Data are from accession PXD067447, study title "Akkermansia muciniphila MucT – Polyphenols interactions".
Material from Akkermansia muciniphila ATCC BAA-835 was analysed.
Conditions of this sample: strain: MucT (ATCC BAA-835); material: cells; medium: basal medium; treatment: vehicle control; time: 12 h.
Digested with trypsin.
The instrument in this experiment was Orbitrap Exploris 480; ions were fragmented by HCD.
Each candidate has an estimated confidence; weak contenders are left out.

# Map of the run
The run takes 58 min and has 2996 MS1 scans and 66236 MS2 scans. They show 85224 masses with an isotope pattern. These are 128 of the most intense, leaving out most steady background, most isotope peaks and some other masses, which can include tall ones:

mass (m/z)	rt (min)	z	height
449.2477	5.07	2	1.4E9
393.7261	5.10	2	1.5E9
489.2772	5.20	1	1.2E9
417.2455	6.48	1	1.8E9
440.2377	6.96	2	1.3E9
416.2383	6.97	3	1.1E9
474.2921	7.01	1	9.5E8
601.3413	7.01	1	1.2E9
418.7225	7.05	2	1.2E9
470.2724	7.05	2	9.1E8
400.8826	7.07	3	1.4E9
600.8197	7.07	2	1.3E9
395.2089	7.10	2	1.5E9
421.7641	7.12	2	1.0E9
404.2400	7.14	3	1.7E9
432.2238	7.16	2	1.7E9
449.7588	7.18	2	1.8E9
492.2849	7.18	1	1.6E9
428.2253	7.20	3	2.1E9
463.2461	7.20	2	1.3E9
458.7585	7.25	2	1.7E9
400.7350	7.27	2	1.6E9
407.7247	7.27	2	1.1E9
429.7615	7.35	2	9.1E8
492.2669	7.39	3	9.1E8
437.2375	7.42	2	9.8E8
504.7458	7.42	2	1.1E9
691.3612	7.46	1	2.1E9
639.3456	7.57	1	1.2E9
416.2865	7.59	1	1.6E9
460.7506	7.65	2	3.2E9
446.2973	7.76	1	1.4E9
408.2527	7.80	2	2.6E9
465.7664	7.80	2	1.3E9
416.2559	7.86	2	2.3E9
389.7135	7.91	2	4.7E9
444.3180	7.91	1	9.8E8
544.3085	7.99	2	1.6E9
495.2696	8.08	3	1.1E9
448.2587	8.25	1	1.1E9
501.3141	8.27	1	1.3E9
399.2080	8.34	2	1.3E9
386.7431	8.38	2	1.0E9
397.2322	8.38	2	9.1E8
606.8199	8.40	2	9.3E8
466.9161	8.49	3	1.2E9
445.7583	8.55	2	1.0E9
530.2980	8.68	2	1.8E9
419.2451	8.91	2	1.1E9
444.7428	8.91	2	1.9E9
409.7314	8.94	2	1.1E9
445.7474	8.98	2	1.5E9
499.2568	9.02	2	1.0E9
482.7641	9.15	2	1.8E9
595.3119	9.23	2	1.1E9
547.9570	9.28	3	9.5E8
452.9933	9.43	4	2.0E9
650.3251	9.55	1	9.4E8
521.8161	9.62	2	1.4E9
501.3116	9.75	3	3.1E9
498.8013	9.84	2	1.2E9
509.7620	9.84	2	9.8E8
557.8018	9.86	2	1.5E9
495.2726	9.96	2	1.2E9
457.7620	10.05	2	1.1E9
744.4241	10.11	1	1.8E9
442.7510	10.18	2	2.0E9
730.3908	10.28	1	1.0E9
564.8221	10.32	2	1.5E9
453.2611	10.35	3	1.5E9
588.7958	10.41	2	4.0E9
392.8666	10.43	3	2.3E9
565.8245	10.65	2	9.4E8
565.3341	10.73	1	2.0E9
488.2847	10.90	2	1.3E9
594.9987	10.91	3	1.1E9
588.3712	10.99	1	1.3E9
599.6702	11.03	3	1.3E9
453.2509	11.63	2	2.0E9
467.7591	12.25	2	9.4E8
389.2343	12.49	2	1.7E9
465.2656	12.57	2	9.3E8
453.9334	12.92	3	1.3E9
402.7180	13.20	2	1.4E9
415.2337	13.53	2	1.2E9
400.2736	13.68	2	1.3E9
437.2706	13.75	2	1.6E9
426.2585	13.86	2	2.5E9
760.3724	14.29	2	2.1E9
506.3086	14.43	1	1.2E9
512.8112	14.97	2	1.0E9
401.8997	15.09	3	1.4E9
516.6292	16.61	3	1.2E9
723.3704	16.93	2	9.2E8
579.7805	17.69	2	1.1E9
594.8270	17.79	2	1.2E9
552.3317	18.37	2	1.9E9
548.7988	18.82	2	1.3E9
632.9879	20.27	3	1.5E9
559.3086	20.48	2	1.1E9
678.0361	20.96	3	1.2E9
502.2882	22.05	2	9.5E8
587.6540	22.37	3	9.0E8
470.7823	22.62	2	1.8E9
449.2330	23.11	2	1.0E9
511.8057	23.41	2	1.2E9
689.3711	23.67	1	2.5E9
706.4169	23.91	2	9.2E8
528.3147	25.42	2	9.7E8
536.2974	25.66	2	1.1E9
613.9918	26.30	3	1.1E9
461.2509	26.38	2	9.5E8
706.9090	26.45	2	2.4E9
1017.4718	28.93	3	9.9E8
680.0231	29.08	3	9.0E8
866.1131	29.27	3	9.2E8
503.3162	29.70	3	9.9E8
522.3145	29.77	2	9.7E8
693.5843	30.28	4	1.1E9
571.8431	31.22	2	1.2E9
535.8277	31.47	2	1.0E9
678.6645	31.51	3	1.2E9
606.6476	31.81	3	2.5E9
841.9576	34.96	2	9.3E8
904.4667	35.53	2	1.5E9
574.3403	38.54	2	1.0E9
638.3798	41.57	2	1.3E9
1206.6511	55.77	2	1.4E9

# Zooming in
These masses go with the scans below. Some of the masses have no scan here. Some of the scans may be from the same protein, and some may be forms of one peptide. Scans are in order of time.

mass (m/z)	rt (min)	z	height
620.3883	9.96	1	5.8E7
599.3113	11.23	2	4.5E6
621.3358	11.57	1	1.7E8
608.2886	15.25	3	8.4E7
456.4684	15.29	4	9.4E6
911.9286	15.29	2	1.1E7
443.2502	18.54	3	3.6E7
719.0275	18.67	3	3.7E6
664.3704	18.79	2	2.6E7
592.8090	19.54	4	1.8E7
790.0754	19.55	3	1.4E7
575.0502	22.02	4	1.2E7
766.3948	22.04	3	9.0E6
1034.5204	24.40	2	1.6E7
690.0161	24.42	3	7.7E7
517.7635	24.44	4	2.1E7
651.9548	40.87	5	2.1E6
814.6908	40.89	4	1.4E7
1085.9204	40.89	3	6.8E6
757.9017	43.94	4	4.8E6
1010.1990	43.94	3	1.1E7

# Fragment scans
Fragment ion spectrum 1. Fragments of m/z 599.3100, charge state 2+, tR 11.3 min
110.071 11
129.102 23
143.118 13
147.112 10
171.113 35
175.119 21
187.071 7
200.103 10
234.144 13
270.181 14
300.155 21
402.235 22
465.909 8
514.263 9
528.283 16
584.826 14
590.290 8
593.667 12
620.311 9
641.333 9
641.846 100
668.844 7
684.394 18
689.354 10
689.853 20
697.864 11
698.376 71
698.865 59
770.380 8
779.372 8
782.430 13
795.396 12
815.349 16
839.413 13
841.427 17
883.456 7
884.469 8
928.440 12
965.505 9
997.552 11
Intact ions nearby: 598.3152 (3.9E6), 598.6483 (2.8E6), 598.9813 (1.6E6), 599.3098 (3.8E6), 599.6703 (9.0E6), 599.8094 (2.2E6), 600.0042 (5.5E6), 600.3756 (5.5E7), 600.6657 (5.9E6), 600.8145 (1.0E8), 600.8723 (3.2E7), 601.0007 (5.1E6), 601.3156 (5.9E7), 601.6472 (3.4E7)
Best candidate: VAVISHDDKVD, medium
Assignments: 171.113: b2+, 815.349: y7+, 270.181: b3+, 143.118: a2+, 928.440: y8+, 110.071: Imm-H, 965.505: b9+, 514.263: y9++

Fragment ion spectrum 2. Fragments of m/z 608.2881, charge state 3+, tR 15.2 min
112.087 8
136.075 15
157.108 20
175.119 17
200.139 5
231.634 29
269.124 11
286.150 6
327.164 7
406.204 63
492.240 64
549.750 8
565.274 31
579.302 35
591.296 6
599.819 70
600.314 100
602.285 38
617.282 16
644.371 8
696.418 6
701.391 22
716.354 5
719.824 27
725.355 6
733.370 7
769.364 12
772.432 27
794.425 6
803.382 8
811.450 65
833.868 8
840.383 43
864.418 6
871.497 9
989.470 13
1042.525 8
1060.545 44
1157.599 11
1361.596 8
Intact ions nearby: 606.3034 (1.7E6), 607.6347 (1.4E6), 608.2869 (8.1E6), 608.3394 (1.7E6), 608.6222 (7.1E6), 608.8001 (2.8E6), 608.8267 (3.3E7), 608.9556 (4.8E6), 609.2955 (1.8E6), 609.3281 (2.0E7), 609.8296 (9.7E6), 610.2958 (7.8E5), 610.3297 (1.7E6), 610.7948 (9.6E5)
Best candidate: ERVPNEDYSVGDRMR, high
Assignments: 492.240: y8++, 840.383: b7+, 602.285: prec-H2O+++, 565.274: y14+++, 231.634: y3++, 719.824: y12++, 157.108: y1-H2O+, 175.119: y1+, 617.282: y5-NH3+, 136.075: Imm-Y, 769.364: y13++, 269.124: b2-NH3+, 1361.596: b12+, 803.382: y7-NH3+, 549.750: y9++, 112.087: Imm-R-NH3, 733.370: y6+, 286.150: b2+, 725.355: b6+, 716.354: y6-NH3+
Another precursor seems to contribute: RPVMLVDSSGR/2 at m/z 608.83, with 406.204: y4+, 696.418: b6+, 811.450: b7+, 864.418: y8+, 1060.545: y10+

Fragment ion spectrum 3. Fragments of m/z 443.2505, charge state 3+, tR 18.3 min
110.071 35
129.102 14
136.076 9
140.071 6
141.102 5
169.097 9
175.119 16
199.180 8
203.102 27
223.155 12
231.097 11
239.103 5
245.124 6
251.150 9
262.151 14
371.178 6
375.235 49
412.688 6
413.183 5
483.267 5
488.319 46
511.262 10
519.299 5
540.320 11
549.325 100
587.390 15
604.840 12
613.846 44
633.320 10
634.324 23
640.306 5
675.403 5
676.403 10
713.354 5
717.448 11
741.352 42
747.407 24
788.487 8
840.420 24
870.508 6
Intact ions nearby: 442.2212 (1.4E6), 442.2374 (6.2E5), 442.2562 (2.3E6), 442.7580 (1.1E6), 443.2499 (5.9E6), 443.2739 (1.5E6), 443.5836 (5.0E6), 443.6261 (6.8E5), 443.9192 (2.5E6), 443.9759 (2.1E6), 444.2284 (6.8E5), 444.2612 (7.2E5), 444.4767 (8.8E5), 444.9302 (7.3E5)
Best candidate: TEARGPEVILSR, high
Assignments: 549.325: y10++, 375.235: y3+, 488.319: y4+, 613.846: y11++, 741.352: b7+, 203.102: a2+, 840.420: b8+, 175.119: y1+, 587.390: y5+, 262.151: y2+, 604.840: y11-H2O++, 540.320: y10-H2O++, 231.097: b2+, 870.508: y8+, 245.124: y2-NH3+, 371.178: b7++, 713.354: a7+

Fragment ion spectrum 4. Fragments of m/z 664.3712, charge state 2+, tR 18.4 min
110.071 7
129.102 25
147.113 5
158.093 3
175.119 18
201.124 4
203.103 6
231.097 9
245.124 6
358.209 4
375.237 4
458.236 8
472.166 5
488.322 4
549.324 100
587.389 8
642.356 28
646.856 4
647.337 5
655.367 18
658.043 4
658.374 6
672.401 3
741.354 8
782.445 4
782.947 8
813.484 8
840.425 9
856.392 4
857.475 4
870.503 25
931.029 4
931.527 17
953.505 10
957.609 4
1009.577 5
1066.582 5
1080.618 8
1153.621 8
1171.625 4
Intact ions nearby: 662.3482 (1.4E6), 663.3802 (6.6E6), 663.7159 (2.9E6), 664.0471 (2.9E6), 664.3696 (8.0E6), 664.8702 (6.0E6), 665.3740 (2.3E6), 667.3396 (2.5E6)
Same neutral mass as scan 3, in a different charge state and at about the same time. Recurring here: that scan's b7+, b8+, y1+, y3+, y4+, y5+, y8+ and y10++.
Best candidate: TEARGPEVILSR, high
Assignments: 549.324: y10++, 870.503: y8+, 175.119: y1+, 655.367: prec-H2O++, 953.505: b9+, 840.425: b8+, 231.097: b2+, 458.236: b4+, 741.354: b7+, 1080.618: y10-NH3+, 1153.621: b11+, 587.389: y5+, 813.484: y7+, 245.124: y2-NH3+, 203.103: a2+, 1066.582: b10+, 1009.577: y9-NH3+, 201.124: int(LS), 358.209: y3-NH3+, 375.237: y3+, 488.322: y4+, 158.093: y1-NH3+

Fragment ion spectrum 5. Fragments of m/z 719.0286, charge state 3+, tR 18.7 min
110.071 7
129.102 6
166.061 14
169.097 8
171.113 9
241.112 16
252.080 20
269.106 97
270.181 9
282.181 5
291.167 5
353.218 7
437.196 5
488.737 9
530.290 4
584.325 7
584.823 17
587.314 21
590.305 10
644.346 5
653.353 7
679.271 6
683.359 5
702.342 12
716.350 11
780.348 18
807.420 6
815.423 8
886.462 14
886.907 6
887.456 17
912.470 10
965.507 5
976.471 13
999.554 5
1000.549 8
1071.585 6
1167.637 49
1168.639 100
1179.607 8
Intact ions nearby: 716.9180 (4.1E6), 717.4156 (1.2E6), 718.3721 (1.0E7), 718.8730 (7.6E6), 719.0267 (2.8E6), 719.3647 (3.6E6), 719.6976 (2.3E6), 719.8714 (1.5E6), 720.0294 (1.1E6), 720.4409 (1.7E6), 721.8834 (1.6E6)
Best candidate: VAVISHDDKVDPVGAC[+71.0371]VGM[+15.9949]R, very low
Assignments: 780.348: y7+, 976.471: y9+, 716.350: y7-CH4SO+, 912.470: y9-CH4SO+, 590.305: b11++, 488.737: y9++, 171.113: b2+, 270.181: b3+, 815.423: y8-CH4SO+, 1179.607: b11+, 110.071: Imm-H, 886.907: y16++, 965.507: b9+

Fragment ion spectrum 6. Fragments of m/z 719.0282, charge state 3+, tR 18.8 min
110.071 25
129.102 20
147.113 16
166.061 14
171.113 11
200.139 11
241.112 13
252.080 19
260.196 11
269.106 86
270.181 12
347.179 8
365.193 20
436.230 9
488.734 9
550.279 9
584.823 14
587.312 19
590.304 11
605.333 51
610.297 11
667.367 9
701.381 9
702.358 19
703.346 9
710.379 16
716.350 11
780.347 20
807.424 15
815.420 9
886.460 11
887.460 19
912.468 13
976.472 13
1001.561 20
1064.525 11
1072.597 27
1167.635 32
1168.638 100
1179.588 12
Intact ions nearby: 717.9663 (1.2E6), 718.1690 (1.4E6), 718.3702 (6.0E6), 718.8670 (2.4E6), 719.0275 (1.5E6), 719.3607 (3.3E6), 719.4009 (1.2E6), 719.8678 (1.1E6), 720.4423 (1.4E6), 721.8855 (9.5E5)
Best candidate: VAVISHDDKVDPVGAC[+71.0371]VGM[+15.9949]R, very low
Assignments: 110.071: Imm-H, 780.347: y7+, 912.468: y9-CH4SO+, 976.472: y9+, 270.181: b3+, 1179.588: b11+, 590.304: b11++, 171.113: b2+, 716.350: y7-CH4SO+, 815.420: y8-CH4SO+, 488.734: y9++

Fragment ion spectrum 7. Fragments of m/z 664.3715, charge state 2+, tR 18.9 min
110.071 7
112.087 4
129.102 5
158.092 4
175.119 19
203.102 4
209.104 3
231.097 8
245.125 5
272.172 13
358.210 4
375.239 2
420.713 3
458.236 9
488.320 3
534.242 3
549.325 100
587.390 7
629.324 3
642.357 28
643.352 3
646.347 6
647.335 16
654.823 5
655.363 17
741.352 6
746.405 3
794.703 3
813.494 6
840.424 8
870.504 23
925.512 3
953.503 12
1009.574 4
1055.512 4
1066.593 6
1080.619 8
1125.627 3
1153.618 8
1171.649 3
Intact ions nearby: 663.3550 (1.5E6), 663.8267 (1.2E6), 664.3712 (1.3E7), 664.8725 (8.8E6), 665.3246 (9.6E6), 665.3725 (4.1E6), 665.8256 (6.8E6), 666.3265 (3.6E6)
Same precursor as scan 4. Shared peaks include scan 4's b11+, y1+, y3+, y4+, y5+, y7+, y8+ and y10++.
Best candidate: TEARGPEVILSR, high
Assignments: 549.325: y10++, 870.504: y8+, 175.119: y1+, 655.363: prec-H2O++, 953.503: b9+, 458.236: b4+, 840.424: b8+, 1153.618: b11+, 1080.619: y10-NH3+, 231.097: b2+, 587.390: y5+, 741.352: b7+, 813.494: y7+, 1066.593: b10+, 245.125: y2-NH3+, 203.102: a2+, 112.087: Imm-R-NH3, 1009.574: y9-NH3+, 358.210: y3-NH3+, 158.092: y1-NH3+, 488.320: y4+, 420.713: b8++, 925.512: a9+, 1125.627: a11+, 375.239: y3+

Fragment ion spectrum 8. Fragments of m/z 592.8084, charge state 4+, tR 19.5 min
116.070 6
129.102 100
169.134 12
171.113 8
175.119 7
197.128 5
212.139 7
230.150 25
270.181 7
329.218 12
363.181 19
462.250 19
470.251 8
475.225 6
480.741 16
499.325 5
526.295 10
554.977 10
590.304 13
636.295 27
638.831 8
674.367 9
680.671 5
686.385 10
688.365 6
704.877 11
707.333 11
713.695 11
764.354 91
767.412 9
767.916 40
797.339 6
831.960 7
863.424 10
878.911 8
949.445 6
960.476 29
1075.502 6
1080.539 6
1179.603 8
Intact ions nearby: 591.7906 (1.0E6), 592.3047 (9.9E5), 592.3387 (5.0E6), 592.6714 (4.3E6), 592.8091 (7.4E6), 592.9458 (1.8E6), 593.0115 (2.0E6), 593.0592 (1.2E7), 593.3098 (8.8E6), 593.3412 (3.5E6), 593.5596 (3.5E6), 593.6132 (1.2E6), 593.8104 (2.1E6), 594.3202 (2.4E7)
Best candidate: TKVAVISHDDKVDPVGAC[+71.0371]VGMR, fairly high
Assignments: 764.354: y7+, 960.476: y9+, 636.295: y5+, 230.150: b2+, 462.250: y4+, 363.181: y3+, 480.741: y9++, 169.134: int(PV-CO), 329.218: b3+, 707.333: y6+, 704.877: b13++, 713.695: y20+++, 863.424: y8+, 171.113: int(VA), 878.911: y16++, 470.251: b13+++, 212.139: b2-H2O+, 175.119: y1+, 270.181: int(VAV), 688.365: b20+++, 1075.502: y10+, 680.671: y19+++, 197.128: int(PV), 499.325: b5+

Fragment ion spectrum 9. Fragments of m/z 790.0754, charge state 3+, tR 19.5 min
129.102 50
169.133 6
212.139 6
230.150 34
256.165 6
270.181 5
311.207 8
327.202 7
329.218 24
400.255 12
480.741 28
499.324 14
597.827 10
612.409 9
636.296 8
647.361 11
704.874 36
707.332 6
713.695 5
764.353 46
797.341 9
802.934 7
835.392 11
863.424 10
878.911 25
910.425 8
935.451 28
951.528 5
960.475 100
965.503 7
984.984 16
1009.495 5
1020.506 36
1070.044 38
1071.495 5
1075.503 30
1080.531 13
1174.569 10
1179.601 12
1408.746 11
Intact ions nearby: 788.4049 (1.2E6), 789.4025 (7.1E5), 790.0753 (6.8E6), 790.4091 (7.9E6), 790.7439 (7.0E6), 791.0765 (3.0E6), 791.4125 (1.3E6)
Same neutral mass as scan 8, at another charge and at about the same time. Recurring here: that scan's y6+, y7+, y8+, y9+, y9++, y10+, y16++ and y20+++.
Best candidate: TKVAVISHDDKVDPVGAC[+71.0371]VGMR, medium
Assignments: 960.475: y9+, 764.353: y7+, 1070.044: y20++, 704.874: b13++, 1020.506: y19++, 230.150: b2+, 1075.503: y10+, 935.451: y17++, 480.741: y9++, 878.911: y16++, 329.218: b3+, 984.984: y18++, 499.324: b5+, 400.255: b4+, 1408.746: b13+, 647.361: b12++, 835.392: y15++, 863.424: y8+, 1174.569: y11+, 597.827: b11++, 612.409: b6+, 636.296: y5+, 311.207: b3-H2O+, 802.934: b15++, 707.332: y6+, 212.139: b2-H2O+, 270.181: int(VAV), 713.695: y20+++, 951.528: b9+

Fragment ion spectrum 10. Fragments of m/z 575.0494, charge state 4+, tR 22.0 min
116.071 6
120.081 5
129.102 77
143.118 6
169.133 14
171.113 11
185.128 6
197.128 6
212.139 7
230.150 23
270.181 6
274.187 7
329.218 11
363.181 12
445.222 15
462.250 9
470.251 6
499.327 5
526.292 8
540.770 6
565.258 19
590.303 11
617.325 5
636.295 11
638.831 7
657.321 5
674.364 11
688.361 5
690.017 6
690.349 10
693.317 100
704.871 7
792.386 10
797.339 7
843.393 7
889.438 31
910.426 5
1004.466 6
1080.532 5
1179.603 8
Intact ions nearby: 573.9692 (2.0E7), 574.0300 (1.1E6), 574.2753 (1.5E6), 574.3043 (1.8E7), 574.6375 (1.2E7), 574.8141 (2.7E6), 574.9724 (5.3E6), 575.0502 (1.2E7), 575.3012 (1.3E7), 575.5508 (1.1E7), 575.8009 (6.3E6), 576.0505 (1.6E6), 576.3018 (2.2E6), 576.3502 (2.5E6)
Relative to scan 8, this peptide measures about 71.04 Da lighter. Shared peaks include that scan's b2+, b3+, b5+, b13++, b13+++, y3+ and y4+. Moved by the same mass: that scan's y5+ to 565.258, y6+ to 636.295, y7+ to 693.317, y8+ to 792.386, y9+ to 889.438.
Best candidate: TKVAVISHDDKVDPVGACVGMR, high
Assignments: 693.317: y7+, 889.438: y9+, 230.150: b2+, 565.258: y5+, 445.222: y9++, 169.133: int(PV-CO), 363.181: y3+, 329.218: b3+, 636.295: y6+, 171.113: int(VA), 792.386: y8+, 690.349: y20+++ isotope, 462.250: y4+, 843.393: y16++, 704.871: b13++, 212.139: b2-H2O+, 143.118: int(VA-CO), 270.181: int(VAV), 690.017: y20+++, 470.251: b13+++, 1004.466: y10+, 197.128: int(PV), 499.327: b5+

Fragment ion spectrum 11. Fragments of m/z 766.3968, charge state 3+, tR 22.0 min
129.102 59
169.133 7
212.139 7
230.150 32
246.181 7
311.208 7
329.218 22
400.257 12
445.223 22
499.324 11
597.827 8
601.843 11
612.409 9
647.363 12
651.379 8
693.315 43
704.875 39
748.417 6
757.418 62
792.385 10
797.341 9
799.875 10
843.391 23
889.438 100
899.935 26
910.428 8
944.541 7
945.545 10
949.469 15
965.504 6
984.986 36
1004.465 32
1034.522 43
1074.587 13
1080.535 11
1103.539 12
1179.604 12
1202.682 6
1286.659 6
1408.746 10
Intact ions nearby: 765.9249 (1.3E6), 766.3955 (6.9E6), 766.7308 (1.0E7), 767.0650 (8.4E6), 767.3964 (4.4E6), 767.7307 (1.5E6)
Same neutral mass as scan 10, in a different charge state and at about the same time. Recurring here: that scan's b5+, b13++, y7+, y8+, y9+, y9++, y10+ and y16++.
Best candidate: TKVAVISHDDKVDPVGACVGMR, high
Assignments: 889.438: y9+, 1034.522: y20++, 693.315: y7+, 704.875: b13++, 984.986: y19++, 230.150: b2+, 1004.465: y10+, 899.935: y17++, 843.391: y16++, 445.223: y9++, 329.218: b3+, 949.469: y18++, 647.363: b12++, 400.257: b4+, 1103.539: y11+, 499.324: b5+, 792.385: y8+, 799.875: y15++, 1408.746: b13+, 612.409: b6+, 597.827: b11++, 311.208: b3-H2O+, 212.139: b2-H2O+

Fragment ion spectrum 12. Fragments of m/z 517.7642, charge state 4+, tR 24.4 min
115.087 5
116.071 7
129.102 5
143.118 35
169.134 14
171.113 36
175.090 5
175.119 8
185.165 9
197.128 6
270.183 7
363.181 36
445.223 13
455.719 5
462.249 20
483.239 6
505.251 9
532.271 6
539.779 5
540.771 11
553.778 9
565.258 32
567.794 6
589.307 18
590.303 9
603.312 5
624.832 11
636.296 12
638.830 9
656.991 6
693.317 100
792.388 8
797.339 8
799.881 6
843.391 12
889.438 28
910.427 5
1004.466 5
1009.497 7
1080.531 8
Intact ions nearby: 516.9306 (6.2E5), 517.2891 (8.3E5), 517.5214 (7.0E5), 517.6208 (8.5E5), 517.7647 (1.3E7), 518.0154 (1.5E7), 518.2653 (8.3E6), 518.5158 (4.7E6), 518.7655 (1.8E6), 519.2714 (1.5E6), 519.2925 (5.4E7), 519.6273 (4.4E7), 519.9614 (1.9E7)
Against scan 10, the neutral mass is about 229.14 Da lighter. Shared peaks include scan 10's y5+, y6+, y7+, y8+, y9+, y9++, y10+ and y16++. Shifted by that mass, divided by the ion's charge: that scan's b5+ to 270.183 (b3+ here), b13++ to 590.303 (b11++ here).
Best candidate: VAVISHDDKVDPVGACVGMR, high
Assignments: 693.317: y7+, 171.113: b2+, 363.181: y3+, 143.118: a2+, 565.258: y5+, 889.438: y9+, 462.249: y4+, 169.134: int(PV-CO), 445.223: y9++, 636.296: y6+, 843.391: y16++, 638.830: b12++, 590.303: b11++, 792.388: y8+, 175.119: y1+, 270.183: b3+, 197.128: int(PV), 656.991: y19+++, 799.881: y15++, 1004.466: y10+

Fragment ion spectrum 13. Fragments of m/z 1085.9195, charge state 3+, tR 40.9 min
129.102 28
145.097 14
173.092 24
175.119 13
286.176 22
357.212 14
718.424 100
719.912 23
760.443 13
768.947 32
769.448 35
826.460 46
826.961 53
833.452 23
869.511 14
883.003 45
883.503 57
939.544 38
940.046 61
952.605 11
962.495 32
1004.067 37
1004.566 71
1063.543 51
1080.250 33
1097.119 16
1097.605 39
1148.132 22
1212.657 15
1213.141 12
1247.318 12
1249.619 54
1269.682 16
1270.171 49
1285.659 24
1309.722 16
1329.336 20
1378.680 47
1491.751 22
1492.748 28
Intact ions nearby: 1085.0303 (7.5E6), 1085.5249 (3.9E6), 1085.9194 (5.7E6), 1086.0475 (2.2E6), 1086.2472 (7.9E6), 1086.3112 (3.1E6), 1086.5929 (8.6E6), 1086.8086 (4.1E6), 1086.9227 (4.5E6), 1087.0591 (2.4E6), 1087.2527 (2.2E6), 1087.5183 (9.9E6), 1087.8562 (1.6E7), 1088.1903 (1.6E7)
Best candidate: VKNIVRELNNEKVDILEWTEDPVTFVR, fairly high
Assignments: 718.424: y6+, 1004.566: b17++ isotope, 940.046: b16++ isotope, 883.503: b15++ isotope, 1249.619: y10+, 826.961: b14++ isotope, 1063.543: y9+, 826.460: b14++, 883.003: b15++, 939.544: b16++, 1004.067: b17++, 769.448: b13++ isotope, 1080.250: prec-NH3+++, 768.947: b13++, 962.495: y8+, 1492.748: y12+ isotope, 833.452: y7+, 1491.751: y12+, 1309.722: b11+, 357.212: int(EKV), 175.119: y1+

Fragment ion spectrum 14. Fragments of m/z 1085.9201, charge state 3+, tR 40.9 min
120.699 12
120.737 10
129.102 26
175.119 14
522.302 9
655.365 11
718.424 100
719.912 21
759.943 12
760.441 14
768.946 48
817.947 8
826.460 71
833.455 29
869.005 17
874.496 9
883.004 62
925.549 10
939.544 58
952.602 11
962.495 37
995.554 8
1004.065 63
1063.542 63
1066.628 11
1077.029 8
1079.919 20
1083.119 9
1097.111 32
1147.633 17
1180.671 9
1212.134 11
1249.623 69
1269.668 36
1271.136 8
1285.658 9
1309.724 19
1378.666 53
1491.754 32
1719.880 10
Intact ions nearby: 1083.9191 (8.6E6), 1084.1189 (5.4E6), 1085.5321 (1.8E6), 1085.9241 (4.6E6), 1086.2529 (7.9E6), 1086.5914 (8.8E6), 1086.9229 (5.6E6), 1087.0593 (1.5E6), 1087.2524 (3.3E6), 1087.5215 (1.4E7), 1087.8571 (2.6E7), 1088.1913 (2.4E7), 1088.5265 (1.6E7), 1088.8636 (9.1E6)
The same precursor as scan 13 and at about the same time. Shared peaks include scan 13's b17++, y1+, y6+, y7+, y8+, y9+, y10+ and y12+.
Best candidate: VKNIVRELNNEKVDILEWTEDPVTFVR, high
Assignments: 718.424: y6+, 826.460: b14++, 1249.623: y10+, 1063.542: y9+, 1004.065: b17++, 883.004: b15++, 939.544: b16++, 1378.666: y11+, 768.946: b13++, 962.495: y8+, 1269.668: b21++, 1491.754: y12+, 1097.111: b18++, 833.455: y7+, 1079.919: prec-H2O+++, 1309.724: b11+, 1147.633: b19++, 760.441: b13-NH3++, 175.119: y1+, 759.943: b13-H2O++, 1066.628: b9+, 655.365: b11++, 952.602: b8+, 874.496: b15-NH3++, 1180.671: b10+, 522.302: y4+, 817.947: b14-NH3++, 995.554: b17-NH3++

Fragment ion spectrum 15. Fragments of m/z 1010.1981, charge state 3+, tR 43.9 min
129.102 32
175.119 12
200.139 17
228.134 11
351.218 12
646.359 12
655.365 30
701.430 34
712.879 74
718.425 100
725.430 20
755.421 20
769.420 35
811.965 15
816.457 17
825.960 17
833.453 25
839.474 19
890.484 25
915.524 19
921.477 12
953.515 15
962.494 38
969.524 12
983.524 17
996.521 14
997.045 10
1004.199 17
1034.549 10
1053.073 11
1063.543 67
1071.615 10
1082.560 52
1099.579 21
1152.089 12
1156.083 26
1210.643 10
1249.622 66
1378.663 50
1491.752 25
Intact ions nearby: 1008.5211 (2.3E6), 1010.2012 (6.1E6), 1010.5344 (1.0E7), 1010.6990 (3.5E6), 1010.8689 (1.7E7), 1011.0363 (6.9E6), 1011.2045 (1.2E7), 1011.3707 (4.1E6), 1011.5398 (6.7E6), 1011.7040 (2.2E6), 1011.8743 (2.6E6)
Compared with scan 13, this peptide measures about 227.16 Da lighter. Recurring here: scan 13's y1+, y6+, y7+, y8+, y9+, y10+ and y12+. Shifted by that mass, divided by the ion's charge: scan 13's b11+ to 1082.560 (b9+ here), b13++ to 655.365 (b11++ here), b14++ to 712.879 (b12++ here), b15++ to 769.420 (b13++ here), b16++ to 825.960 (b14++ here).
Best candidate: NIVRELNNEKVDILEWTEDPVTFVR, high
Assignments: 718.425: y6+, 712.879: b12++, 1063.543: y9+, 1249.622: y10+, 1082.560: b9+, 1378.663: y11+, 962.494: y8+, 769.420: b13++, 655.365: b11++, 1156.083: b19++, 833.453: y7+, 1491.752: y12+, 890.484: b15++, 725.430: b6+, 839.474: b7+, 200.139: a2+, 825.960: b14++, 1004.199: prec-H2O+++, 983.524: b16++, 953.515: b8+, 175.119: y1+, 646.359: b11-H2O++, 228.134: b2+

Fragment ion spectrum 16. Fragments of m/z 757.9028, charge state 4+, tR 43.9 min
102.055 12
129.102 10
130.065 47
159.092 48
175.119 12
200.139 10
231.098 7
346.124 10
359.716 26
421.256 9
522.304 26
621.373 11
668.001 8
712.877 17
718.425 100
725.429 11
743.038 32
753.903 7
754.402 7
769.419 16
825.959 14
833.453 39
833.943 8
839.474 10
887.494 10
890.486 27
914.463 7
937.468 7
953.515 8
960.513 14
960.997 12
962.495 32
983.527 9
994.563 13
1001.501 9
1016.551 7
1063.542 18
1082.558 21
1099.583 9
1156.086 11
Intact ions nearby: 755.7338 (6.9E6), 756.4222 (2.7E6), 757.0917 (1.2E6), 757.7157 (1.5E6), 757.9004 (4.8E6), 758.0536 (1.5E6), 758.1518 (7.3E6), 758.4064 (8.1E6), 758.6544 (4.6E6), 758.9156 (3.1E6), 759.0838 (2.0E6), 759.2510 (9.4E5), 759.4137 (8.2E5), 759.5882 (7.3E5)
The same neutral mass as scan 15, in a different charge state and at about the same time. Shared peaks include scan 15's b15++, b16++, b19++, y1+, y6+, y7+, y8+ and y9+.
Best candidate: NIVRELNNEKVDILEWTEDPVTFVR, high
Assignments: 718.425: y6+, 159.092: Imm-W, 833.453: y7+, 962.495: y8+, 890.486: b15++, 359.716: y6++, 522.304: y4+, 1082.558: b9+, 1063.542: y9+, 712.877: b12++, 769.419: b13++, 825.959: b14++, 102.055: Imm-E, 175.119: y1+, 621.373: y5+, 725.429: b6+, 1156.086: b19++, 200.139: a2+, 839.474: b7+, 346.124: int(TED), 421.256: y3+, 983.527: b16++, 953.515: b8+, 231.098: int(TE)

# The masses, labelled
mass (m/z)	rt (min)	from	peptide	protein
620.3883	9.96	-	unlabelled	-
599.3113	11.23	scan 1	VAVISHDDKVD (uncertain)	nusA, if the peptide is right
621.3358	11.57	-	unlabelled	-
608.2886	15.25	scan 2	ERVPNEDYSVGDRMR	nusA
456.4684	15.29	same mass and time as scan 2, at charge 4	ERVPNEDYSVGDRMR	nusA
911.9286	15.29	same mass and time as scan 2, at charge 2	ERVPNEDYSVGDRMR	nusA
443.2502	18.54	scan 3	TEARGPEVILSR	nusA
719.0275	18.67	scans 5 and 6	VAVISHDDKVDPVGAC[+71.0371]VGM[+15.9949]R (only a guess)	nusA, if the peptide is right
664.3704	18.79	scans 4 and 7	TEARGPEVILSR	nusA
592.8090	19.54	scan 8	TKVAVISHDDKVDPVGAC[+71.0371]VGMR	nusA
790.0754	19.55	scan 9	TKVAVISHDDKVDPVGAC[+71.0371]VGMR (uncertain)	nusA, if the peptide is right
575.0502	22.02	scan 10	TKVAVISHDDKVDPVGACVGMR	nusA
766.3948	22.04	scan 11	TKVAVISHDDKVDPVGACVGMR	nusA
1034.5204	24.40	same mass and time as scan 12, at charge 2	VAVISHDDKVDPVGACVGMR	nusA
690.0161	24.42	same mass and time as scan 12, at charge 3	VAVISHDDKVDPVGACVGMR	nusA
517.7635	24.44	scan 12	VAVISHDDKVDPVGACVGMR	nusA
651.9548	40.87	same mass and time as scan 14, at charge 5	VKNIVRELNNEKVDILEWTEDPVTFVR	nusA
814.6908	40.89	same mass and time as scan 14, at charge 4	VKNIVRELNNEKVDILEWTEDPVTFVR	nusA
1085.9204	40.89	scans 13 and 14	VKNIVRELNNEKVDILEWTEDPVTFVR	nusA
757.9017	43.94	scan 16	NIVRELNNEKVDILEWTEDPVTFVR	nusA
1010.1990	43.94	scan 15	NIVRELNNEKVDILEWTEDPVTFVR	nusA

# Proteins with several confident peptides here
- Scans 2, 3, 4, 7, 8, 10, 11, 12, 13, 14, 15 and 16: 6 peptides of Transcription termination/antitermination protein NusA (nusA, B2UQQ4). These scans cover residues 170-184, 192-203, 238-259 and 263-289 of its 431 residues. Scans 1, 5, 6 and 9 may belong here too.